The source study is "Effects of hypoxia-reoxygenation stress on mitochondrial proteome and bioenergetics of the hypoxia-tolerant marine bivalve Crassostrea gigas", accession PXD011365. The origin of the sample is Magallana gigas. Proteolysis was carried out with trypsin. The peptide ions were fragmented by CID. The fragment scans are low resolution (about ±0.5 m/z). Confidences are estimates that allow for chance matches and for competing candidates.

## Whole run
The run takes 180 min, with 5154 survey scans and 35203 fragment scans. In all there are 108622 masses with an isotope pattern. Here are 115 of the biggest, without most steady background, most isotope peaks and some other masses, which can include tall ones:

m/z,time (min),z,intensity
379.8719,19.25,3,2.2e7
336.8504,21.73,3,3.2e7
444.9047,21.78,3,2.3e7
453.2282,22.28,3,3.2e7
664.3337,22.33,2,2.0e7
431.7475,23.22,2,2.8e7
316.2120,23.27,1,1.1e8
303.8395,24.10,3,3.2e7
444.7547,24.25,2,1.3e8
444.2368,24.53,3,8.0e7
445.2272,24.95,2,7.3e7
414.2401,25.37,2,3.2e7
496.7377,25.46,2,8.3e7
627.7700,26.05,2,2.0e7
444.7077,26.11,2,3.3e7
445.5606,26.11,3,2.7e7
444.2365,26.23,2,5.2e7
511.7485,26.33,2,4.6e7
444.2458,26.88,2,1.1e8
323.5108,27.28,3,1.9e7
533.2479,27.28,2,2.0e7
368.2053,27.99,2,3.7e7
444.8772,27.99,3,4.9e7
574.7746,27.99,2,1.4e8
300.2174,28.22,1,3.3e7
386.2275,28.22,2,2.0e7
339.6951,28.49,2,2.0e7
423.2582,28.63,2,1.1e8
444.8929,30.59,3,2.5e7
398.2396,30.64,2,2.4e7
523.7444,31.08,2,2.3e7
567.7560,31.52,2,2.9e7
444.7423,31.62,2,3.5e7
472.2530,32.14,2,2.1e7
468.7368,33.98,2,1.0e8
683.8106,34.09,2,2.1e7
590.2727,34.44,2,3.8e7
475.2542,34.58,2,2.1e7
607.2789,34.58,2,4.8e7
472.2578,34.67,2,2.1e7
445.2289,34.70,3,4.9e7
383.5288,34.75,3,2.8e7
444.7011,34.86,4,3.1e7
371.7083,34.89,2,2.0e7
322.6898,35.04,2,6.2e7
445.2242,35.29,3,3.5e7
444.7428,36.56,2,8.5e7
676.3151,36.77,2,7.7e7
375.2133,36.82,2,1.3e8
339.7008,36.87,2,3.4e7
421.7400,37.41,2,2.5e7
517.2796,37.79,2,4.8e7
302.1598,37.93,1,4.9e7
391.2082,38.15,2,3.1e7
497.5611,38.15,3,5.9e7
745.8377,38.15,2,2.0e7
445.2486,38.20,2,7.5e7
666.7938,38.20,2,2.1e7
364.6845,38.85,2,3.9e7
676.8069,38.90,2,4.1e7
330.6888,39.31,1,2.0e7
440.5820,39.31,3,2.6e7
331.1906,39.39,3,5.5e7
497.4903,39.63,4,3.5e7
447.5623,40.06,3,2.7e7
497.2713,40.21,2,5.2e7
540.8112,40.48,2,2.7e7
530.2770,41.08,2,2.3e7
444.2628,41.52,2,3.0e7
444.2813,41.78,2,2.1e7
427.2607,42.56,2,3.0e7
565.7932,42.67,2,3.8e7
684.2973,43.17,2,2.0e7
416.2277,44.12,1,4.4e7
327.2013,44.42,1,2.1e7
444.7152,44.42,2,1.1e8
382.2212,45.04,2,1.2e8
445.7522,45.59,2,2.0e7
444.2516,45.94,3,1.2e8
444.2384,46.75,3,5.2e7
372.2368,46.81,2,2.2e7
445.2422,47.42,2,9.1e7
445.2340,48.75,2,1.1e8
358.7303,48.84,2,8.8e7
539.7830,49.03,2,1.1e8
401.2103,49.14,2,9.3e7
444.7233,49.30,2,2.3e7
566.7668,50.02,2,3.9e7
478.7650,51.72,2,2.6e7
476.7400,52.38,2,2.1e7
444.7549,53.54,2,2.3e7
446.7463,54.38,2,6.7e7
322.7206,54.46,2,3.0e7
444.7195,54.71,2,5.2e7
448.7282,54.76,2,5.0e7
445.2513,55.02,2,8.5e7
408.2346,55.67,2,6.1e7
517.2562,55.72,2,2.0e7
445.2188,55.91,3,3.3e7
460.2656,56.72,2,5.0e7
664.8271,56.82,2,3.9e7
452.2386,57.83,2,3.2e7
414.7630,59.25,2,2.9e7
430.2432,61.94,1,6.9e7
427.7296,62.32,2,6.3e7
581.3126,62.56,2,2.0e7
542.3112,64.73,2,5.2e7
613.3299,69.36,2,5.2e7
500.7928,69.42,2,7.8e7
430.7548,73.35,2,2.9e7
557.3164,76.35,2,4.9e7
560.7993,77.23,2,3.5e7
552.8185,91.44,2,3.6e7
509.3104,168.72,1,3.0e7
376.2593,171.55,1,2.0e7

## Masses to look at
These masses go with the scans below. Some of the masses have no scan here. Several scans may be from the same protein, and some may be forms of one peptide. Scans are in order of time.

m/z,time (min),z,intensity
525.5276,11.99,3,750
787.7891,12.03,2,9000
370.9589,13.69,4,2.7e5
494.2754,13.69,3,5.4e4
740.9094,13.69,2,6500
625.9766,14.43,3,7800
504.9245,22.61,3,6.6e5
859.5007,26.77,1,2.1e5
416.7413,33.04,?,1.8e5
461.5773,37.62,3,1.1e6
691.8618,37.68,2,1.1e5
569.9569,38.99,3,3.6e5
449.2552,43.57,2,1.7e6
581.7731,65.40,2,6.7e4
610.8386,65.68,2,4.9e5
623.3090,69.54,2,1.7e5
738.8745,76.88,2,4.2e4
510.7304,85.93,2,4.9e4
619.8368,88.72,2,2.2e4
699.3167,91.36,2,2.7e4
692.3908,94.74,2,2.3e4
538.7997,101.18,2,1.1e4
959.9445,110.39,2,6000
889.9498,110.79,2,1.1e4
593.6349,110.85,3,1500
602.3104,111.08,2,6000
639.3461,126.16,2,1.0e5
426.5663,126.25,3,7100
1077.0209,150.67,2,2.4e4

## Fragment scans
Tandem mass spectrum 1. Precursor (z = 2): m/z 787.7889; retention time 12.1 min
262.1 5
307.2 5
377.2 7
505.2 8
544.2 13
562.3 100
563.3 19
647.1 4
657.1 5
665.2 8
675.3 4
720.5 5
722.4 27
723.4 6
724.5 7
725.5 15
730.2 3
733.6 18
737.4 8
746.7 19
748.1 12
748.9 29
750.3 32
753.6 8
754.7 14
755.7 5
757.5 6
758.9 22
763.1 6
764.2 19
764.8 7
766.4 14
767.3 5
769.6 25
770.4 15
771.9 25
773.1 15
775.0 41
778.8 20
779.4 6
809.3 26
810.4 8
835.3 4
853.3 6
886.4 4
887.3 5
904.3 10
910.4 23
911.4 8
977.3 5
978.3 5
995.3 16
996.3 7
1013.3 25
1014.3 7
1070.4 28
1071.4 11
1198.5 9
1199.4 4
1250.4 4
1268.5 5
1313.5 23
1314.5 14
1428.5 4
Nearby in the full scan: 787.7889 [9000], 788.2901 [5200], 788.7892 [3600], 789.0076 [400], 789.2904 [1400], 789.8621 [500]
Match: TC(cam)DQC(cam)TSC(cam)PGTC(cam)K
Assignment confidence: 99%
Fragment assignments: 262.1 -> b2, 307.2 -> y2, 377.2 -> b3, 505.2 -> b4, 544.2 -> y5-H2O, 562.3 -> y5, 563.3 -> y5 M+1, 647.1 -> b5-H2O, 665.2 -> b5, 722.4 -> y6, 723.4 -> y6 M+1, 737.4 -> y12++, 766.4 -> b6, 767.3 -> b6 M+1, 778.8 -> precursor-H2O++, 809.3 -> y7, 810.4 -> y7 M+1, 835.3 -> b7-H2O, 853.3 -> b7, 910.4 -> y8, 911.4 -> y8 M+1, 995.3 -> b8-H2O, 1013.3 -> b8, 1014.3 -> b8 M+1, 1070.4 -> y9, 1071.4 -> y9 M+1, 1198.5 -> y10, 1199.4 -> y10 M+1, 1250.4 -> b11-H2O, 1268.5 -> b11, 1313.5 -> y11, 1314.5 -> y11 M+1, 1428.5 -> b12

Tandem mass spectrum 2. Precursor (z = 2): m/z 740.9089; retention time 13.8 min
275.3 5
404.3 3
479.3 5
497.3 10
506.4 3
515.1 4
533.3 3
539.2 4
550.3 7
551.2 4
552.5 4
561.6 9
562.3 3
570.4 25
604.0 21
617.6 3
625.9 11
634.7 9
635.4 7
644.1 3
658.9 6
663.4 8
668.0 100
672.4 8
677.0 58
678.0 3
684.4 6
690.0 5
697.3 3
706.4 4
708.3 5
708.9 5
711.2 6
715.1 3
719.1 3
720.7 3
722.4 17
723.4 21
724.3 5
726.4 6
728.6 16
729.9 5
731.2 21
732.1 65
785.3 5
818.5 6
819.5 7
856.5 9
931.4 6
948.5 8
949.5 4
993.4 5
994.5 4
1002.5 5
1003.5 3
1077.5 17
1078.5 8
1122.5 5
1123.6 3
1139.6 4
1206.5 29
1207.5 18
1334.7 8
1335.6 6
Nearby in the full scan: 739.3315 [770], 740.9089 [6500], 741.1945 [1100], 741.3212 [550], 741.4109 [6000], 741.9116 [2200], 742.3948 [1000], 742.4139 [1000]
Match: LVEHAIREEEKK
Assignment confidence: 99%
Fragment assignments: 275.3 -> y2, 404.3 -> y3, 479.3 -> b4, 533.3 -> y4, 550.3 -> b5, 570.4 -> y9++, 604.0 -> b10++, 625.9 -> y10-H2O++, 634.7 -> y10++, 663.4 -> b6, 668.0 -> b11++, 684.4 -> y11++, 732.1 -> precursor-H2O++, 818.5 -> y6, 819.5 -> b7, 948.5 -> b8, 949.5 -> b8 M+1, 1002.5 -> y8, 1003.5 -> y8 M+1, 1077.5 -> b9, 1078.5 -> b9 M+1, 1122.5 -> y9-NH3, 1123.6 -> y9-NH3 M+1, 1139.6 -> y9, 1206.5 -> b10, 1207.5 -> b10 M+1, 1334.7 -> b11, 1335.6 -> b11 M+1

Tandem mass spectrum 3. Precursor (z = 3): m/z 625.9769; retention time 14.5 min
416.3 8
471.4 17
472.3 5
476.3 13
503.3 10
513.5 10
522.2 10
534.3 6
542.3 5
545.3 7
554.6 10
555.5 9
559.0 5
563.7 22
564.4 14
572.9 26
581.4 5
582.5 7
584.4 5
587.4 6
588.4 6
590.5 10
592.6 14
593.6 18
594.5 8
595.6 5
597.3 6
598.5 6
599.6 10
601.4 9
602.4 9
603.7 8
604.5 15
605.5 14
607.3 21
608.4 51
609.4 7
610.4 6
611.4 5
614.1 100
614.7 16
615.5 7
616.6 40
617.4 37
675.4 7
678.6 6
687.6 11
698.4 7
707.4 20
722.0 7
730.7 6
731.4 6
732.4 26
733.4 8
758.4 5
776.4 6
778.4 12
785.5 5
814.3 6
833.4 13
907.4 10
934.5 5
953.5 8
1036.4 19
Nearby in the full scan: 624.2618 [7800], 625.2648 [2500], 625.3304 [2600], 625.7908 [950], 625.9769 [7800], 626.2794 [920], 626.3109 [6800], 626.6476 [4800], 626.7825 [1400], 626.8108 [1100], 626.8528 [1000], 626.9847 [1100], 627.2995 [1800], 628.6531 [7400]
Match: GRNDVSGQQTTGATSPATK
Assignment confidence: 99%
Fragment assignments: 416.3 -> y4, 503.3 -> y5, 513.5 -> b10-H2O++, 522.2 -> b10++, 542.3 -> b5, 572.9 -> b11++, 604.5 -> y6, 607.3 -> y18+++, 675.4 -> y7, 687.6 -> b14++, 732.4 -> y8, 733.4 -> y8 M+1, 814.3 -> b8, 833.4 -> y9, 934.5 -> y10

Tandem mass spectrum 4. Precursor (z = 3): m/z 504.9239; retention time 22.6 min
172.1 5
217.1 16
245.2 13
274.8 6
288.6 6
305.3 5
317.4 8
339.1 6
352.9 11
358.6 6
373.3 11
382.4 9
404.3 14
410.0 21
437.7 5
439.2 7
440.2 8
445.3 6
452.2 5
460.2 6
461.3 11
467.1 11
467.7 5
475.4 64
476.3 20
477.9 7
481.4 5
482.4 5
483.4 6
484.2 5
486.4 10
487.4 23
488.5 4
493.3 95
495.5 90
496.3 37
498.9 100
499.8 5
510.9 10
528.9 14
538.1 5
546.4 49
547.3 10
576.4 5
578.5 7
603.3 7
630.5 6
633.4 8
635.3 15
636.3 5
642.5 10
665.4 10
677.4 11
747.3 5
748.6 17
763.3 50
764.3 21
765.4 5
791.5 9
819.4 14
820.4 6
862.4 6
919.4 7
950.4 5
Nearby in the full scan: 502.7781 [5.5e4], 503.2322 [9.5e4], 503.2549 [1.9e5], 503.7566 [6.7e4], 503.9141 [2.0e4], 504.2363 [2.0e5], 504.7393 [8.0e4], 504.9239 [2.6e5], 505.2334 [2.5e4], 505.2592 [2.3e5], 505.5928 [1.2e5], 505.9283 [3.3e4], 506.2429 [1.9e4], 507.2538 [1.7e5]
Match: QTQVHGANMAAVSAK
Assignment confidence: 99%
Fragment assignments: 305.3 -> y3, 352.9 -> b7-H2O++ or y11+++, 404.3 -> y4, 410.0 -> b8-H2O++, 460.2 -> y10++, 475.4 -> y5, 476.3 -> y5 M+1, 498.9 -> precursor-H2O+++, 510.9 -> b10-H2O++, 528.9 -> y11++, 546.4 -> y6, 547.3 -> y6 M+1, 576.4 -> b5-H2O, 578.5 -> y12++, 642.5 -> y13++, 677.4 -> y7, 791.5 -> y8, 862.4 -> y9, 919.4 -> y10

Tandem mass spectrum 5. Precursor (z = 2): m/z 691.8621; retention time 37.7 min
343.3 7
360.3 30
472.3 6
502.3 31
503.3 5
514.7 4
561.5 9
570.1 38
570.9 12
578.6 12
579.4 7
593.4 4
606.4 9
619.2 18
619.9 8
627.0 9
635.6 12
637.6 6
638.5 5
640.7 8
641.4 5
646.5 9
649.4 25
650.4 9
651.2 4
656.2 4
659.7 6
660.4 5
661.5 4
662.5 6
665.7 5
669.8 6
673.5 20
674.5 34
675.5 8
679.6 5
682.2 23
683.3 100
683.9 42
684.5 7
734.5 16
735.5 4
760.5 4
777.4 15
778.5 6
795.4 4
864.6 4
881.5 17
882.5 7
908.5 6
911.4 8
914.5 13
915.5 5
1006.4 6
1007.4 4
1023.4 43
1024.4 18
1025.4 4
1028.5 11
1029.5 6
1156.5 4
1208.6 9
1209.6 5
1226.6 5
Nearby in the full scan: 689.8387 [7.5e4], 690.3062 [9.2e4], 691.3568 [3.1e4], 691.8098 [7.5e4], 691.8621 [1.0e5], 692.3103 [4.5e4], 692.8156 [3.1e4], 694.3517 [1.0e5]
Match: LIQNHQFPTER
Assignment confidence: 99%
Fragment assignments: 502.3 -> y4, 503.3 -> y4 M+1, 606.4 -> b5, 635.6 -> y10++, 649.4 -> y5, 650.4 -> y5 M+1, 683.3 -> precursor-H2O++, 734.5 -> b6, 735.5 -> b6 M+1, 777.4 -> y6, 778.5 -> y6 M+1, 881.5 -> b7, 882.5 -> b7 M+1, 914.5 -> y7, 915.5 -> y7 M+1, 1028.5 -> y8, 1029.5 -> y8 M+1, 1156.5 -> y9, 1208.6 -> b10, 1209.6 -> b10 M+1

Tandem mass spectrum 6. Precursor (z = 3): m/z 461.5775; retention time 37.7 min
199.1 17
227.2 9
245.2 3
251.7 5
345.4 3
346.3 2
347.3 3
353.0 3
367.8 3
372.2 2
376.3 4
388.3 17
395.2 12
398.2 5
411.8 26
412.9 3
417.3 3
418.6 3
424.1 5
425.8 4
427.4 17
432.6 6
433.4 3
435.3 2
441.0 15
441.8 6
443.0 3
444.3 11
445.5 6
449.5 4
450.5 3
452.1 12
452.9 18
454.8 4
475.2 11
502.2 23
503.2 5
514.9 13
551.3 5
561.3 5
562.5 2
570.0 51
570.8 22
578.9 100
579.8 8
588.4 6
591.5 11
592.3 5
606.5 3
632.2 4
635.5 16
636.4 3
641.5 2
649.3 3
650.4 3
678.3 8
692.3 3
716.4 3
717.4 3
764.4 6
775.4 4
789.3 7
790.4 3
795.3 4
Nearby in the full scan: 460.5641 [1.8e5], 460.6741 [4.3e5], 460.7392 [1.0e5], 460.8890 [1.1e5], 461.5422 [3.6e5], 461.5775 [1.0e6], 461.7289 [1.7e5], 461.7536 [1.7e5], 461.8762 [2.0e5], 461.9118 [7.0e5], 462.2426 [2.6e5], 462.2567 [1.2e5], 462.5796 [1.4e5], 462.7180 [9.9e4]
The same neutral mass as scan 5, in a different charge state and at about the same time. Recurring here: that scan's b5, y4, y5 and y10++.
Match: LIQNHQFPTER
Assignment confidence: 98%
Fragment assignments: 199.1 -> a2, 227.2 -> b2, 502.2 -> y4, 503.2 -> y4 M+1, 514.9 -> y8++, 570.0 -> y9-H2O++, 578.9 -> y9++, 606.5 -> b5, 635.5 -> y10++, 649.3 -> y5

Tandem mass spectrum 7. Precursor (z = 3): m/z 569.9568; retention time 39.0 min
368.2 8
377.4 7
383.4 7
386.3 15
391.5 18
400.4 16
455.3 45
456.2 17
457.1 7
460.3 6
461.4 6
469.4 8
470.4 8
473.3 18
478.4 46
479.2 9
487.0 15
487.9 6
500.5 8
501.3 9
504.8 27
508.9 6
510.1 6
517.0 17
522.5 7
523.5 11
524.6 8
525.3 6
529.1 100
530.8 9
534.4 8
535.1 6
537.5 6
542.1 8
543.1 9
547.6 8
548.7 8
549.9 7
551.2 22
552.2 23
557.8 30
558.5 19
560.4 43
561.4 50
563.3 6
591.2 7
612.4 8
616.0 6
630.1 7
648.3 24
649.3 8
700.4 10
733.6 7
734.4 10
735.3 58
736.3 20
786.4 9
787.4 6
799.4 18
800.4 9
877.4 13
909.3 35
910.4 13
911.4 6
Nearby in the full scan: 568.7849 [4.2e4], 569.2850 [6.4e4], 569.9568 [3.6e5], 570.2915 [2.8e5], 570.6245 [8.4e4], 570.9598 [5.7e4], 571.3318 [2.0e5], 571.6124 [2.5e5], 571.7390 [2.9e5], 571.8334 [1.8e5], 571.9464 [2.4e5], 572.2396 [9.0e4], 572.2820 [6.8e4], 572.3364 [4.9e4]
Match: LKDQTNVC(pam)SGLTTEK
Assignment confidence: 90%
Fragment assignments: 368.2 -> y7++, 400.4 -> b7++, 455.3 -> y8++, 478.4 -> y4 or b8-H2O++, 504.8 -> y9++, 530.8 -> b9++, 591.2 -> y5, 612.4 -> y11++, 648.3 -> y6, 649.3 -> y6 M+1, 700.4 -> b6, 735.3 -> y7, 736.3 -> y7 M+1, 799.4 -> b7, 800.4 -> b7 M+1, 909.3 -> y8, 910.4 -> y8 M+1

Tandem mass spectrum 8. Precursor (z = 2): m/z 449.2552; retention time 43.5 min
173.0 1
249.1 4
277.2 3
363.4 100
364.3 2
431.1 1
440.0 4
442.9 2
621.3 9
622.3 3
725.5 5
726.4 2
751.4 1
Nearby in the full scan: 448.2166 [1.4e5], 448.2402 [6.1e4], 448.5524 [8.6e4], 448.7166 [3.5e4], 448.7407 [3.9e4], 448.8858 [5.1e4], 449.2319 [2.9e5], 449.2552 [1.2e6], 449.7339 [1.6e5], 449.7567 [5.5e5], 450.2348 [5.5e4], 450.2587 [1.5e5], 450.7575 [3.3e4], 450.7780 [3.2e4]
Match: GDPGPTLIK
Assignment confidence: 70%
Not ruled out: anything else (confidence 30%)
Fragment assignments: 173.0 -> b2, 277.2 -> y5-H2O++, 363.4 -> y7++, 621.3 -> b7-NH3, 622.3 -> b7-NH3 M+1, 725.5 -> y7, 726.4 -> y7 M+1, 751.4 -> b8

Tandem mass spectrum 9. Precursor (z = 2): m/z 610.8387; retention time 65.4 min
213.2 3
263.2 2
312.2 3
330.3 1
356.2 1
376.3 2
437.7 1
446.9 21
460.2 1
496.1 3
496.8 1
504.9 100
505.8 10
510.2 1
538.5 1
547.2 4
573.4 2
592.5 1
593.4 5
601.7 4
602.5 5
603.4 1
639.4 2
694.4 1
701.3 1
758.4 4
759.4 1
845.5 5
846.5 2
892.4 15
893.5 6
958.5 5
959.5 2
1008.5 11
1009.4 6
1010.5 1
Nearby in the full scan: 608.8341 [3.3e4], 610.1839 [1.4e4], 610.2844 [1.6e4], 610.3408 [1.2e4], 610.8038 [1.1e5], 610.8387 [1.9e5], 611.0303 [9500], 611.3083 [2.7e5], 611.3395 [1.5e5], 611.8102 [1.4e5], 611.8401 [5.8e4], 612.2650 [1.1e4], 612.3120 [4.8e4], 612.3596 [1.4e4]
Match: unidentified

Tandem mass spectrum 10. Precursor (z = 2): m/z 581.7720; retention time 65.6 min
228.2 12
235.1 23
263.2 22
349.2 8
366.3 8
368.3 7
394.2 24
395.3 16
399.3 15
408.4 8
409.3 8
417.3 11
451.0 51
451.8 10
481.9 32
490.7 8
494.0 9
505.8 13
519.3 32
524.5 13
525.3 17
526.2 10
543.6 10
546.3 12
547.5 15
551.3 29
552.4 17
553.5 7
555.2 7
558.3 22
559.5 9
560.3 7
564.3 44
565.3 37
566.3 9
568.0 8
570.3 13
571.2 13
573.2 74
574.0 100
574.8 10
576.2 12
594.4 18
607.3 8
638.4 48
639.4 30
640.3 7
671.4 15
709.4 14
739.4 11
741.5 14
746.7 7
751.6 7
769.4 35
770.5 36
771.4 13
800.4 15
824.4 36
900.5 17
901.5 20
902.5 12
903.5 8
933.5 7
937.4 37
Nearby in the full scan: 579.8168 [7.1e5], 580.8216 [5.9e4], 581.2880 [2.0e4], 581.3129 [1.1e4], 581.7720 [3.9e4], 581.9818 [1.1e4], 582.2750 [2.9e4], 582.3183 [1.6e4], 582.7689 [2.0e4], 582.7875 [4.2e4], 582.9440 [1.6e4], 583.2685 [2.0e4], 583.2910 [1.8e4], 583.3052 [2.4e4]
Match: DFMMSPGHIK
Assignment confidence: 99%
Fragment assignments: 235.1 -> a2, 263.2 -> b2, 394.2 -> b3, 451.0 -> y8++, 524.5 -> y9++, 525.3 -> b4, 551.3 -> y5, 573.2 -> precursor-H2O++, 638.4 -> y6, 709.4 -> b6, 769.4 -> y7, 900.5 -> y8

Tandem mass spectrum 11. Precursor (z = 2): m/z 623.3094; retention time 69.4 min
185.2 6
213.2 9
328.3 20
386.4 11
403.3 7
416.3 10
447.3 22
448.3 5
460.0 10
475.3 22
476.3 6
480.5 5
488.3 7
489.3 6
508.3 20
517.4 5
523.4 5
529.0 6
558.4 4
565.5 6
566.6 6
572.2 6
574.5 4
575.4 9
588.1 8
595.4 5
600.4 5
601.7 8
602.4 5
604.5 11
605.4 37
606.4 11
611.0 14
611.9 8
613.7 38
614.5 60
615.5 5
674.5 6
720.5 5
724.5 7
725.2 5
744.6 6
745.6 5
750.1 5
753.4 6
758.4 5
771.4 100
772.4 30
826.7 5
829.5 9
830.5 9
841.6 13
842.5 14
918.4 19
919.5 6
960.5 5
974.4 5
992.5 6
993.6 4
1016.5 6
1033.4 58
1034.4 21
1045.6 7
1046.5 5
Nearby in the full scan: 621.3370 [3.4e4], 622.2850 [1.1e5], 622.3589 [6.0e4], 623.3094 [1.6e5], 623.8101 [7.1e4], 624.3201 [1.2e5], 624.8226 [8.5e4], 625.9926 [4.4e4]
Match: LVDFPEEGSPR
Assignment confidence: 99%
Fragment assignments: 185.2 -> a2, 213.2 -> b2, 328.3 -> b3, 386.4 -> y7++, 416.3 -> y4, 447.3 -> a4, 460.0 -> y8++, 475.3 -> b4, 476.3 -> b4 M+1, 508.3 -> y9-H2O++, 517.4 -> y9++, 614.5 -> precursor-H2O++, 674.5 -> y6, 753.4 -> y7-H2O, 771.4 -> y7, 772.4 -> y7 M+1, 918.4 -> y8, 919.5 -> y8 M+1, 974.4 -> b9, 1016.5 -> y9-NH3, 1033.4 -> y9, 1034.4 -> y9 M+1

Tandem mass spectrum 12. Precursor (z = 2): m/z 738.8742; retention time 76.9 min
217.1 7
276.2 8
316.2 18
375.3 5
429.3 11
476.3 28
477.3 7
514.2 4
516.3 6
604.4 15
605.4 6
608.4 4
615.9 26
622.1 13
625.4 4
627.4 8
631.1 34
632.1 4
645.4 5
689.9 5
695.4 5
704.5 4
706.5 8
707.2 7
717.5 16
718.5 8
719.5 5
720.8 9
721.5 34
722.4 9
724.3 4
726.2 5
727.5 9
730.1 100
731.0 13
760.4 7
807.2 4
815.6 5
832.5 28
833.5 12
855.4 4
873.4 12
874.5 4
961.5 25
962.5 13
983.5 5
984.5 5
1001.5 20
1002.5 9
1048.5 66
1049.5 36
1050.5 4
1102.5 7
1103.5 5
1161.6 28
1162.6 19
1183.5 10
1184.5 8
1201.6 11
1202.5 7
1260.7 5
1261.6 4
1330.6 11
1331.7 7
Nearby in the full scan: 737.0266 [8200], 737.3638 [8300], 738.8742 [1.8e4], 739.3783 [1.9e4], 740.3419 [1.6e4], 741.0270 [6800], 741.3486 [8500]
Match: SEVLSEDLQTVEK
Assignment confidence: 99%
Fragment assignments: 217.1 -> b2, 276.2 -> y2, 316.2 -> b3, 375.3 -> y3, 429.3 -> b4, 476.3 -> y4, 477.3 -> y4 M+1, 516.3 -> b5, 604.4 -> y5, 605.4 -> y5 M+1, 622.1 -> y11-H2O++, 627.4 -> b6-H2O, 631.1 -> y11++, 645.4 -> b6, 695.4 -> y12++, 717.5 -> y6, 718.5 -> y6 M+1, 730.1 -> precursor-H2O++, 760.4 -> b7, 832.5 -> y7, 833.5 -> y7 M+1, 855.4 -> b8-H2O, 873.4 -> b8, 874.5 -> b8 M+1, 961.5 -> y8, 962.5 -> y8 M+1, 983.5 -> b9-H2O, 1001.5 -> b9, 1002.5 -> b9 M+1, 1048.5 -> y9, 1049.5 -> y9 M+1, 1102.5 -> b10, 1103.5 -> b10 M+1, 1161.6 -> y10, 1162.6 -> y10 M+1, 1183.5 -> b11-H2O, 1201.6 -> b11, 1202.5 -> b11 M+1, 1260.7 -> y11, 1261.6 -> y11 M+1, 1330.6 -> b12, 1331.7 -> b12 M+1

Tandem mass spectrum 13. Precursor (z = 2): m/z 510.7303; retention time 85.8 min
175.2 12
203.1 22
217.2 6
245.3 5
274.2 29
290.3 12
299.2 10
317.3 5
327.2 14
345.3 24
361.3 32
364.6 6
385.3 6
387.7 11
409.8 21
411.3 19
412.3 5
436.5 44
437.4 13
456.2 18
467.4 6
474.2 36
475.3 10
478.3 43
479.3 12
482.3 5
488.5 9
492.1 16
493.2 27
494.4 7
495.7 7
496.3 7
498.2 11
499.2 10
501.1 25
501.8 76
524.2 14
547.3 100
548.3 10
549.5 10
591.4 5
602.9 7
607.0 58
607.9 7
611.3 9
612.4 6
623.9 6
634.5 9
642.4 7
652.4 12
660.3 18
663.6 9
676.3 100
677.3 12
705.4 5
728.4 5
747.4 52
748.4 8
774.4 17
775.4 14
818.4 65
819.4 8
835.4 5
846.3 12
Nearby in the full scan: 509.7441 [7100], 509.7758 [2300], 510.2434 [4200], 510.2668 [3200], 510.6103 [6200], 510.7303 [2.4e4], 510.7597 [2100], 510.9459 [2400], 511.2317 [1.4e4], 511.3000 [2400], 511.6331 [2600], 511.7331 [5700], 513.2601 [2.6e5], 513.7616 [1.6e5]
Match: SDAAEWWR
Assignment confidence: 99%
Fragment assignments: 175.2 -> y1, 203.1 -> b2, 274.2 -> b3, 317.3 -> a4, 327.2 -> b4-H2O, 345.3 -> b4, 361.3 -> y2, 409.8 -> y6++, 456.2 -> b5-H2O, 467.4 -> y7++, 474.2 -> b5, 475.3 -> b5 M+1, 501.8 -> precursor-H2O++, 547.3 -> y3, 548.3 -> y3 M+1, 642.4 -> b6-H2O, 660.3 -> b6, 676.3 -> y4, 677.3 -> y4 M+1, 747.4 -> y5, 748.4 -> y5 M+1, 818.4 -> y6, 819.4 -> y6 M+1, 846.3 -> b7

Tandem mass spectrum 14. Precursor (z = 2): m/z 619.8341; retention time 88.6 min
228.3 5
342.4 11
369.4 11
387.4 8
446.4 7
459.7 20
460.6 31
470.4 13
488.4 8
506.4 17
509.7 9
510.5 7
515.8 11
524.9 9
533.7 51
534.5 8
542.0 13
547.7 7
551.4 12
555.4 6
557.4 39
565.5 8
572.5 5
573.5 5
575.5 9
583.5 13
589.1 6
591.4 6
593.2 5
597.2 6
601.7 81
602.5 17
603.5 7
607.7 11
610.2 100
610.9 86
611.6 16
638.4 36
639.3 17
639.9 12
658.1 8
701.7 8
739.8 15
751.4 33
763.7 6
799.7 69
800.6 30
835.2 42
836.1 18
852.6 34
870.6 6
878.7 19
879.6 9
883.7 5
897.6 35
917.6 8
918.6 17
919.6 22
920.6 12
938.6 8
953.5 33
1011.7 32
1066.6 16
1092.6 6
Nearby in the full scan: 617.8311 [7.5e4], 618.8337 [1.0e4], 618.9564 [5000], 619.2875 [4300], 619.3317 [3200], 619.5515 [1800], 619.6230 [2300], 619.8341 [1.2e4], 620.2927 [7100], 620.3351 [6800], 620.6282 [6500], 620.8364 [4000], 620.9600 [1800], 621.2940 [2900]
Match: TALTTISDAAFK
Assignment confidence: 99%
Fragment assignments: 369.4 -> b4-H2O, 387.4 -> b4, 470.4 -> b5-H2O, 488.4 -> b5, 524.9 -> y10-H2O++, 551.4 -> y5, 573.5 -> a6, 583.5 -> b6-H2O, 610.9 -> precursor-H2O++, 638.4 -> y6, 639.3 -> y6 M+1, 751.4 -> y7, 852.6 -> y8, 917.6 -> a10, 953.5 -> y9, 1066.6 -> y10, 1092.6 -> b11

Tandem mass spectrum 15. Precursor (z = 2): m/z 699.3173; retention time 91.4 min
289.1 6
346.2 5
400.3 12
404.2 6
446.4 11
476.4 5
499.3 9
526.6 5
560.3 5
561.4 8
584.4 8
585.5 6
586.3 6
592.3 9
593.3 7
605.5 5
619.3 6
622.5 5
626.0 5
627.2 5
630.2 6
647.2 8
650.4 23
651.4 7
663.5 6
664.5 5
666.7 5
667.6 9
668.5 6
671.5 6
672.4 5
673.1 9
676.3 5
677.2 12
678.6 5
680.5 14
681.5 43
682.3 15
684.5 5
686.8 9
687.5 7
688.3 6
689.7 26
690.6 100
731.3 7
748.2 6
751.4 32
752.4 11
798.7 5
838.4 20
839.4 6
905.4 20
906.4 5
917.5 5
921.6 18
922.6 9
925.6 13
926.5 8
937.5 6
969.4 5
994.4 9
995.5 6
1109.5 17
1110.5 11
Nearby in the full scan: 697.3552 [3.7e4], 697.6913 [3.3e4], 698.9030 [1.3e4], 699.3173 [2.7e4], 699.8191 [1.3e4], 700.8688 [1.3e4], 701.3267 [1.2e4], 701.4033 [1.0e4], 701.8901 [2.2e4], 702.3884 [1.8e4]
Match: C(cam)QDGWTGFGTIR
Assignment confidence: 99%
Fragment assignments: 289.1 -> b2, 404.2 -> b3, 446.4 -> y4, 593.3 -> y5, 630.2 -> b5-NH3, 647.2 -> b5, 650.4 -> y6, 651.4 -> y6 M+1, 690.6 -> precursor-H2O++, 731.3 -> b6-NH3, 748.2 -> b6, 751.4 -> y7, 752.4 -> y7 M+1, 937.5 -> y8, 994.4 -> y9, 995.5 -> y9 M+1, 1109.5 -> y10, 1110.5 -> b10

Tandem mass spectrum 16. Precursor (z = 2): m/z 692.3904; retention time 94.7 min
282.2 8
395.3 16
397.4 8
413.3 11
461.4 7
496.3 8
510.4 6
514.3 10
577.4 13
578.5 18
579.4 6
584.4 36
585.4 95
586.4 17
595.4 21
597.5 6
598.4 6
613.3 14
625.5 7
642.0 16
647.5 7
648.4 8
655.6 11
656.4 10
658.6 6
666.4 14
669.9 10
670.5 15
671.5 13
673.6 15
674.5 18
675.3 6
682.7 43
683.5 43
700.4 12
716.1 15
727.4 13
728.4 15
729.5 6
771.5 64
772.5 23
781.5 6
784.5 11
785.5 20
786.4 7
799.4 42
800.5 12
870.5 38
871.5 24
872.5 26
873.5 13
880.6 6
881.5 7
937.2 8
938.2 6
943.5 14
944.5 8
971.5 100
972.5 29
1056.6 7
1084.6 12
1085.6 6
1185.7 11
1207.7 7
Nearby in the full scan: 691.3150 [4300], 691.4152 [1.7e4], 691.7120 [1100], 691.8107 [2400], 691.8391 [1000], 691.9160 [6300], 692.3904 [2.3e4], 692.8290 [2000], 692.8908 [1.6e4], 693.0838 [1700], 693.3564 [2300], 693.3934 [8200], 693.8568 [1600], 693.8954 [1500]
Match: TPTITVADPDLLK
Assignment confidence: 99%
Fragment assignments: 282.2 -> b3-H2O, 395.3 -> b4-H2O, 413.3 -> b4, 496.3 -> b5-H2O, 514.3 -> b5, 584.4 -> y11-H2O++, 585.4 -> y5, 586.4 -> y5 M+1, 595.4 -> b6-H2O, 613.3 -> b6, 642.0 -> y12++, 666.4 -> b7-H2O, 683.5 -> precursor-H2O++, 700.4 -> y6, 771.5 -> y7, 772.5 -> y7 M+1, 781.5 -> b8-H2O, 799.4 -> b8, 800.5 -> b8 M+1, 870.5 -> y8, 871.5 -> y8 M+1, 971.5 -> y9, 972.5 -> y9 M+1, 1084.6 -> y10, 1085.6 -> y10 M+1, 1185.7 -> y11

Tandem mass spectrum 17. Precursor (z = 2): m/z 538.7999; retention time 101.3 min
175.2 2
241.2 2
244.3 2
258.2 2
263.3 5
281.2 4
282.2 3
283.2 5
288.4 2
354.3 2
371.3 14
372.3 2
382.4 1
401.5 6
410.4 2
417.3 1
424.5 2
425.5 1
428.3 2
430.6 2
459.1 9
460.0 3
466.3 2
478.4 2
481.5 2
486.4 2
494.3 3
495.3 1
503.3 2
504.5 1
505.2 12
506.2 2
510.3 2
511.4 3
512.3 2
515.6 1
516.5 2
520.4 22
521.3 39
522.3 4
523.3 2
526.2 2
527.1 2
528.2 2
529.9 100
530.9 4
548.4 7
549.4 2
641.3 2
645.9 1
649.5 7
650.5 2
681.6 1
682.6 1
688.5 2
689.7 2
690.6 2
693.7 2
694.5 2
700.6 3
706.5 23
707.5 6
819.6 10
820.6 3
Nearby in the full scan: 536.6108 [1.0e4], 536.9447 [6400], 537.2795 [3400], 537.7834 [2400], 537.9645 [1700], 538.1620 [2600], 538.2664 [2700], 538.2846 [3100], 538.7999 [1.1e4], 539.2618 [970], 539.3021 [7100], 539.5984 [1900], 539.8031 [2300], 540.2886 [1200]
Match: C(cam)PLGTFLLR
Assignment confidence: 99%
Fragment assignments: 258.2 -> b2, 288.4 -> y2, 371.3 -> b3, 372.3 -> b3 M+1, 459.1 -> y8++, 511.4 -> b5-H2O, 529.9 -> precursor-H2O++, 548.4 -> y4, 549.4 -> y4 M+1, 649.5 -> y5, 650.5 -> y5 M+1, 706.5 -> y6, 707.5 -> y6 M+1, 819.6 -> y7, 820.6 -> y7 M+1

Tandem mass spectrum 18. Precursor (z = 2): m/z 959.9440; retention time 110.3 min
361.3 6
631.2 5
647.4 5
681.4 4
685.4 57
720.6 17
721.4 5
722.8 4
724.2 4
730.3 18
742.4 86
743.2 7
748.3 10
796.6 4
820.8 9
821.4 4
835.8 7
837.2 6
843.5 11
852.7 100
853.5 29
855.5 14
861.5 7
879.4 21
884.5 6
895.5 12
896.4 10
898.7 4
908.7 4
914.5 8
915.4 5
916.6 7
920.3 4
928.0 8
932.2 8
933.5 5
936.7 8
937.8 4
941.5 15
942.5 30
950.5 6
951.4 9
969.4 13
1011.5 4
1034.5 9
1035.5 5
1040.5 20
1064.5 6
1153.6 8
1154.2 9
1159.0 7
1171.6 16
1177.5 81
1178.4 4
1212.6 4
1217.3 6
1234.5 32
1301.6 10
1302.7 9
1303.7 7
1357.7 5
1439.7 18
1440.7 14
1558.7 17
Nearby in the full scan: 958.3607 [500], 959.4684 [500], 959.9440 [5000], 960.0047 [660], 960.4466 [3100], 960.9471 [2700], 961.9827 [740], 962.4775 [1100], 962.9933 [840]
Match: (ac)-SSESESVMANIGPNIGER
Assignment confidence: 99%
Fragment assignments: 361.3 -> y3, 631.2 -> b6-H2O, 685.4 -> y6, 730.3 -> b7-H2O, 742.4 -> y7, 743.2 -> y7 M+1, 748.3 -> b7, 855.5 -> y8, 879.4 -> b8, 895.5 -> y17++, 950.5 -> b9, 969.4 -> y9, 1040.5 -> y10, 1064.5 -> b10, 1153.6 -> y11-H2O, 1171.6 -> y11, 1177.5 -> b11, 1178.4 -> b11 M+1, 1234.5 -> b12, 1357.7 -> y13, 1558.7 -> b15

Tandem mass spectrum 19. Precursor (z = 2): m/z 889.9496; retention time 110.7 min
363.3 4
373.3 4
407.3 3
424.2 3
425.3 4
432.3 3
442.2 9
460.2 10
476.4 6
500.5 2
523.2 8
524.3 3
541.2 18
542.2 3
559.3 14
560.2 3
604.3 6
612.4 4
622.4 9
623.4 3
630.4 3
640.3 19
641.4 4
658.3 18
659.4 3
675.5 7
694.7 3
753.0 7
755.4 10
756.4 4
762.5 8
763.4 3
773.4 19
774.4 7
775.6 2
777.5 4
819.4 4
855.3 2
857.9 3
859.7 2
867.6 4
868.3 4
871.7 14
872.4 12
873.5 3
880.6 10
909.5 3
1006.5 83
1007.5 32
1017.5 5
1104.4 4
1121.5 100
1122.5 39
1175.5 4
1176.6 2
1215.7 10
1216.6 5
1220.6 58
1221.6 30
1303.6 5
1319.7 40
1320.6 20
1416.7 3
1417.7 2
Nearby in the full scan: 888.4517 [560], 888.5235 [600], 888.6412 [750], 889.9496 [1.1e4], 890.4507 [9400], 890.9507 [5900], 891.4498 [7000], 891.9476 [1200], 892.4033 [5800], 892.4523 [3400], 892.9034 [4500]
Match: GTDSVVVDPFSAQLTSR
Assignment confidence: 99%
Fragment assignments: 363.3 -> y3, 432.3 -> a5, 442.2 -> b5-H2O, 460.2 -> b5, 476.4 -> y4, 541.2 -> b6-H2O, 542.2 -> b6-H2O M+1, 559.3 -> b6, 560.2 -> b6 M+1, 604.3 -> y5, 630.4 -> a7, 640.3 -> b7-H2O, 658.3 -> b7, 659.4 -> b7 M+1, 675.5 -> y6, 755.4 -> b8-H2O, 756.4 -> b8-H2O M+1, 762.5 -> y7, 763.4 -> y7 M+1, 773.4 -> b8, 774.4 -> b8 M+1, 909.5 -> y8, 1006.5 -> y9, 1007.5 -> y9 M+1, 1017.5 -> b10, 1121.5 -> y10, 1122.5 -> y10 M+1, 1175.5 -> b12, 1176.6 -> b12 M+1, 1220.6 -> y11, 1221.6 -> y11 M+1, 1303.6 -> b13, 1319.7 -> y12, 1320.6 -> y12 M+1, 1416.7 -> b14, 1417.7 -> b14 M+1

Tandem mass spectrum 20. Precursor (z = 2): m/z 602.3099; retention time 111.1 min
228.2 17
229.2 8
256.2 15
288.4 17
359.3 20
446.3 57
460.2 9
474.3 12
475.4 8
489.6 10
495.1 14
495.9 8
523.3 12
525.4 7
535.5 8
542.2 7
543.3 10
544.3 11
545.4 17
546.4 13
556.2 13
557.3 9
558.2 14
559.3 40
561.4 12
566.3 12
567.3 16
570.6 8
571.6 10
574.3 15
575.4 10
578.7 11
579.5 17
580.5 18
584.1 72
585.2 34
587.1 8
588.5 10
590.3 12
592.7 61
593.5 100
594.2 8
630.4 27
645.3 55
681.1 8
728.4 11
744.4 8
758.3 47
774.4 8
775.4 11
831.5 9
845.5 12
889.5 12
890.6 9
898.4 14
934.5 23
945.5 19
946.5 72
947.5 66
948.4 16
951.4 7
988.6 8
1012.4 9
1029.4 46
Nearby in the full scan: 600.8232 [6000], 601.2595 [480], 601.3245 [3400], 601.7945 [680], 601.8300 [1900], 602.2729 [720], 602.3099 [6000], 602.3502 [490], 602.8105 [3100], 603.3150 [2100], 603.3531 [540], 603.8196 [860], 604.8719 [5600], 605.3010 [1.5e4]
Match: (pyro)-QNFSNALSAIR
Assignment confidence: 99%
Fragment assignments: 288.4 -> y2, 359.3 -> y3, 446.3 -> y4, 460.2 -> b4, 542.2 -> y5-NH3, 556.2 -> b5-H2O, 559.3 -> y5, 574.3 -> b5, 593.5 -> precursor-H2O++, 630.4 -> y6, 645.3 -> b6, 744.4 -> y7, 758.3 -> b7, 831.5 -> y8, 845.5 -> b8, 898.4 -> b9-H2O, 1012.4 -> b10-NH3, 1029.4 -> b10

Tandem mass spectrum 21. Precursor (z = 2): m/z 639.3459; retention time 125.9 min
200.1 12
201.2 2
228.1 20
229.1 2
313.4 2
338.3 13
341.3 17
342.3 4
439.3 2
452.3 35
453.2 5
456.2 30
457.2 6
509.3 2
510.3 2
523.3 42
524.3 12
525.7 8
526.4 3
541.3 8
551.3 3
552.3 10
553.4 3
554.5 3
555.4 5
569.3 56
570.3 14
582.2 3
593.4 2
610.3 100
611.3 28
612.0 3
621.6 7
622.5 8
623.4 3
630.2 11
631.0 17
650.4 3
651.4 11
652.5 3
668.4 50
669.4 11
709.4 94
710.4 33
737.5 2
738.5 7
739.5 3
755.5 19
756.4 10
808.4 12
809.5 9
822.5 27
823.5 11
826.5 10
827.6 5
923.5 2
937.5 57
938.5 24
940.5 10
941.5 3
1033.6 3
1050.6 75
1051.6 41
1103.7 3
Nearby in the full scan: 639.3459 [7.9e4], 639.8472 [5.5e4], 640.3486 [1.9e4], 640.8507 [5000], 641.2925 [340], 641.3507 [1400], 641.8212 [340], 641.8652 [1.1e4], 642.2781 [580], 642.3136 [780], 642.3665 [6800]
Match: NILDIVSANYR
Assignment confidence: 99%
Fragment assignments: 200.1 -> a2, 228.1 -> b2, 313.4 -> a3, 338.3 -> y2, 341.3 -> b3, 439.3 -> b4-NH3, 452.3 -> y3, 453.2 -> y3 M+1, 456.2 -> b4, 457.2 -> b4 M+1, 523.3 -> y4, 524.3 -> y4 M+1, 541.3 -> a5, 551.3 -> b5-H2O, 552.3 -> b5-NH3, 553.4 -> b5-NH3 M+1, 569.3 -> b5, 570.3 -> b5 M+1, 593.4 -> y5-NH3, 610.3 -> y5, 611.3 -> y5 M+1, 630.2 -> precursor-H2O++, 650.4 -> b6-H2O, 651.4 -> b6-NH3, 652.5 -> b6-NH3 M+1, 668.4 -> b6, 669.4 -> b6 M+1, 709.4 -> y6, 710.4 -> y6 M+1, 737.5 -> b7-H2O, 738.5 -> b7-NH3, 739.5 -> b7-NH3 M+1, 755.5 -> b7, 756.4 -> b7 M+1, 808.4 -> b8-H2O, 822.5 -> y7, 823.5 -> y7 M+1, 826.5 -> b8, 827.6 -> b8 M+1, 923.5 -> b9-NH3, 937.5 -> y8, 938.5 -> y8 M+1, 940.5 -> b9, 941.5 -> b9 M+1, 1033.6 -> y9-NH3, 1050.6 -> y9, 1051.6 -> y9 M+1, 1103.7 -> b10

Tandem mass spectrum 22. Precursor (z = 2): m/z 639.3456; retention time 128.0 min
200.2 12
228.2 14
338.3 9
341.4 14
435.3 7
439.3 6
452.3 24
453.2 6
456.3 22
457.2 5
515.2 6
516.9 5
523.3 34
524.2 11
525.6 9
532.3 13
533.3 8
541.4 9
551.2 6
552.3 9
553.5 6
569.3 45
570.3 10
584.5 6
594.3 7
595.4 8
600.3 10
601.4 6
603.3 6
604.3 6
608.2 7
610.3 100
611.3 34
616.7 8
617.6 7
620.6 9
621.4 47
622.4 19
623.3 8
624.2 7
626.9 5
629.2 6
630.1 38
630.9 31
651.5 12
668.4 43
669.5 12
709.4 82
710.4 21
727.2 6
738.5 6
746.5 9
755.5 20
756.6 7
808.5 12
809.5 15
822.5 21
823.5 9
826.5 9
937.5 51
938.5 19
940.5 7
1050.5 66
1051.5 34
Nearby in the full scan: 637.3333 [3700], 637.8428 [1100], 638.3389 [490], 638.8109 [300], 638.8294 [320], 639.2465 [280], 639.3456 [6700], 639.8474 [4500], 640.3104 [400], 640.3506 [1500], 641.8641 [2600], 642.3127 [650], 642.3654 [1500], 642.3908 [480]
The same precursor as scan 21, but 2 min later. Recurring here: scan 21's y2, y3, y4, y5, y6, y7, y8 and y9.
Match: NILDIVSANYR
Assignment confidence: 99%
Fragment assignments: 200.2 -> a2, 228.2 -> b2, 338.3 -> y2, 435.3 -> y3-NH3, 439.3 -> b4-NH3, 452.3 -> y3, 453.2 -> y3 M+1, 456.3 -> b4, 457.2 -> b4 M+1, 523.3 -> y4, 524.2 -> y4 M+1, 541.4 -> a5, 552.3 -> b5-NH3, 569.3 -> b5, 570.3 -> b5 M+1, 610.3 -> y5, 611.3 -> y5 M+1, 630.1 -> precursor-H2O++, 651.5 -> b6-NH3, 668.4 -> b6, 669.5 -> b6 M+1, 709.4 -> y6, 710.4 -> y6 M+1, 738.5 -> b7-NH3, 755.5 -> b7, 756.6 -> b7 M+1, 808.5 -> b8-H2O, 809.5 -> b8-NH3, 822.5 -> y7, 823.5 -> y7 M+1, 826.5 -> b8, 937.5 -> y8, 938.5 -> y8 M+1, 940.5 -> b9, 1050.5 -> y9, 1051.5 -> y9 M+1

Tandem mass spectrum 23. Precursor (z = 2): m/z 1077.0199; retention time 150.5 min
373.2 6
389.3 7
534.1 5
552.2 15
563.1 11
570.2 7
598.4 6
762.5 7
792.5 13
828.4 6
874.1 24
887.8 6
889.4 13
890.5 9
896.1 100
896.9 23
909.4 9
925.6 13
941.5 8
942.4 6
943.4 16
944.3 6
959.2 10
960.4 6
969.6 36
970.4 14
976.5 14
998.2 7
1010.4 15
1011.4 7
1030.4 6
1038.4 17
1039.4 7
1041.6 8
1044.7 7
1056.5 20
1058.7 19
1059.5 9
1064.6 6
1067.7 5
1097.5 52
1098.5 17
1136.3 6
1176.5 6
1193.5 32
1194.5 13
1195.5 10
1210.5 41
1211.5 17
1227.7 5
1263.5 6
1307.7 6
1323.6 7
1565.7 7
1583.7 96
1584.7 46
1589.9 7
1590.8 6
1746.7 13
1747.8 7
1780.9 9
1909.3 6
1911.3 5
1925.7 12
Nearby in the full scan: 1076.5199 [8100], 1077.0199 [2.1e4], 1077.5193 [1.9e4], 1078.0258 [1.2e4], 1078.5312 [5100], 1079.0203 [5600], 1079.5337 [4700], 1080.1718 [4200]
Match: SATFYPYIISTFNTC(pam)PEK
Assignment confidence: 75%
Not ruled out: anything else (confidence 25%)
Fragment assignments: 373.2 -> y3, 552.2 -> b5-H2O, 570.2 -> b5, 762.5 -> y6, 792.5 -> y13++, 874.1 -> y14++, 909.4 -> y7, 943.4 -> b8, 944.3 -> b8 M+1, 998.2 -> y16++, 1010.4 -> y8, 1011.4 -> y8 M+1, 1038.4 -> b9-H2O, 1039.4 -> b9-H2O M+1, 1056.5 -> b9, 1097.5 -> y9, 1098.5 -> y9 M+1, 1193.5 -> y10-NH3, 1194.5 -> y10-NH3 M+1, 1210.5 -> y10, 1211.5 -> y10 M+1, 1323.6 -> y11, 1565.7 -> y13-H2O, 1583.7 -> y13, 1584.7 -> y13 M+1, 1746.7 -> y14, 1747.8 -> y14 M+1, 1780.9 -> b15

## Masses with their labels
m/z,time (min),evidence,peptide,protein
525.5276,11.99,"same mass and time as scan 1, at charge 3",TC(cam)DQC(cam)TSC(cam)PGTC(cam)K,Integrin beta (A0A8W8ML54)
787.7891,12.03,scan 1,TC(cam)DQC(cam)TSC(cam)PGTC(cam)K,Integrin beta (A0A8W8ML54)
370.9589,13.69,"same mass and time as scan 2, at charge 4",LVEHAIREEEKK,Stress response protein nhaX (K1QG28)
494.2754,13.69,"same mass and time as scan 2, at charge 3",LVEHAIREEEKK,Stress response protein nhaX (K1QG28)
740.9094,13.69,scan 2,LVEHAIREEEKK,Stress response protein nhaX (K1QG28)
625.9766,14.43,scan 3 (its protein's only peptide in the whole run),GRNDVSGQQTTGATSPATK,E3 ubiquitin-protein ligase HECTD1 (A0A8W8JDX3) (rests on one peptide)
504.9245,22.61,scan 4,QTQVHGANMAAVSAK,Rho GTPase-activating protein 17 (K1RNK8)
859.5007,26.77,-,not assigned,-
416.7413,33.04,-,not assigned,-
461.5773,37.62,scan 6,LIQNHQFPTER,Protein SSUH2-like protein (A0A8W8LMS5)
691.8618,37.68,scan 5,LIQNHQFPTER,Protein SSUH2-like protein (A0A8W8LMS5)
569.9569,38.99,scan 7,LKDQTNVC(pam)SGLTTEK,Integrin beta (A0A8W8ML54)
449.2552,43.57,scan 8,GDPGPTLIK (uncertain),"Stress response protein nhaX (K1QG28), if the peptide is right"
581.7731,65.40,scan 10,DFMMSPGHIK,Beta-arrestin-1 (K1QR59)
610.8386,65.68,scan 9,not assigned,-
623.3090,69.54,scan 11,LVDFPEEGSPR,Cytochrome P450 20A1 (A0A8W8ME99)
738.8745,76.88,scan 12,SEVLSEDLQTVEK,Rho GTPase-activating protein 17 (K1RNK8)
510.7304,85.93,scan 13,SDAAEWWR,E3 ubiquitin-protein ligase CBL (A0A8W8KUE0)
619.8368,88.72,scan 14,TALTTISDAAFK,Major facilitator superfamily domain-containing protein 5 (K1QRM0)
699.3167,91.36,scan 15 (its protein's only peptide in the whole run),C(cam)QDGWTGFGTIR,"Methionyl-tRNA formyltransferase, mitochondrial (A0A8W8P459) (rests on one peptide)"
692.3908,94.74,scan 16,TPTITVADPDLLK,Cytochrome P450 3A24 (A0A8W8KVE5)
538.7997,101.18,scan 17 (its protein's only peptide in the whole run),C(cam)PLGTFLLR,SH2 domain-containing protein (A0A8W8N966) (rests on one peptide)
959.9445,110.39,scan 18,(ac)-SSESESVMANIGPNIGER,Stress response protein nhaX (K1QG28)
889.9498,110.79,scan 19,GTDSVVVDPFSAQLTSR,E3 ubiquitin-protein ligase CBL (A0A8W8KUE0)
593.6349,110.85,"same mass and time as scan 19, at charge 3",GTDSVVVDPFSAQLTSR,E3 ubiquitin-protein ligase CBL (A0A8W8KUE0)
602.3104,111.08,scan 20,(pyro)-QNFSNALSAIR,Major facilitator superfamily domain-containing protein 5 (K1QRM0)
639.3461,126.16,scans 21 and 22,NILDIVSANYR,Integrin beta (A0A8W8ML54)
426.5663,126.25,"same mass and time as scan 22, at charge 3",NILDIVSANYR,Integrin beta (A0A8W8ML54)
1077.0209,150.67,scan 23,SATFYPYIISTFNTC(pam)PEK (uncertain),"Integrin beta (A0A8W8ML54), if the peptide is right"

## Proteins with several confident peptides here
- Scans 1, 7, 21 and 22: 3 peptides of Integrin beta (A0A8W8ML54, Magallana gigas). These scans cover residues 363-373, 404-418 and 617-629 of its 799 residues. Scan 23 may belong here too.
- Scans 2 and 18: 2 peptides of Stress response protein nhaX (CGI_10005974, K1QG28, Magallana gigas). These scans cover residues 2-19 and 76-87 of its 166 residues. Scan 8 may belong here too.
- Scans 4 and 12: 2 peptides of Rho GTPase-activating protein 17 (CGI_10027308, K1RNK8, Magallana gigas). These scans cover residues 14-26 and 153-167 of its 928 residues.
- Scans 13 and 19: 2 peptides of E3 ubiquitin-protein ligase CBL (A0A8W8KUE0, Magallana gigas). These scans cover residues 169-176 and 464-480 of its 759 residues.
- Scans 14 and 20: 2 peptides of Major facilitator superfamily domain-containing protein 5 (CGI_10015686, K1QRM0, Magallana gigas). These scans cover residues 24-35 and 228-238 of its 447 residues.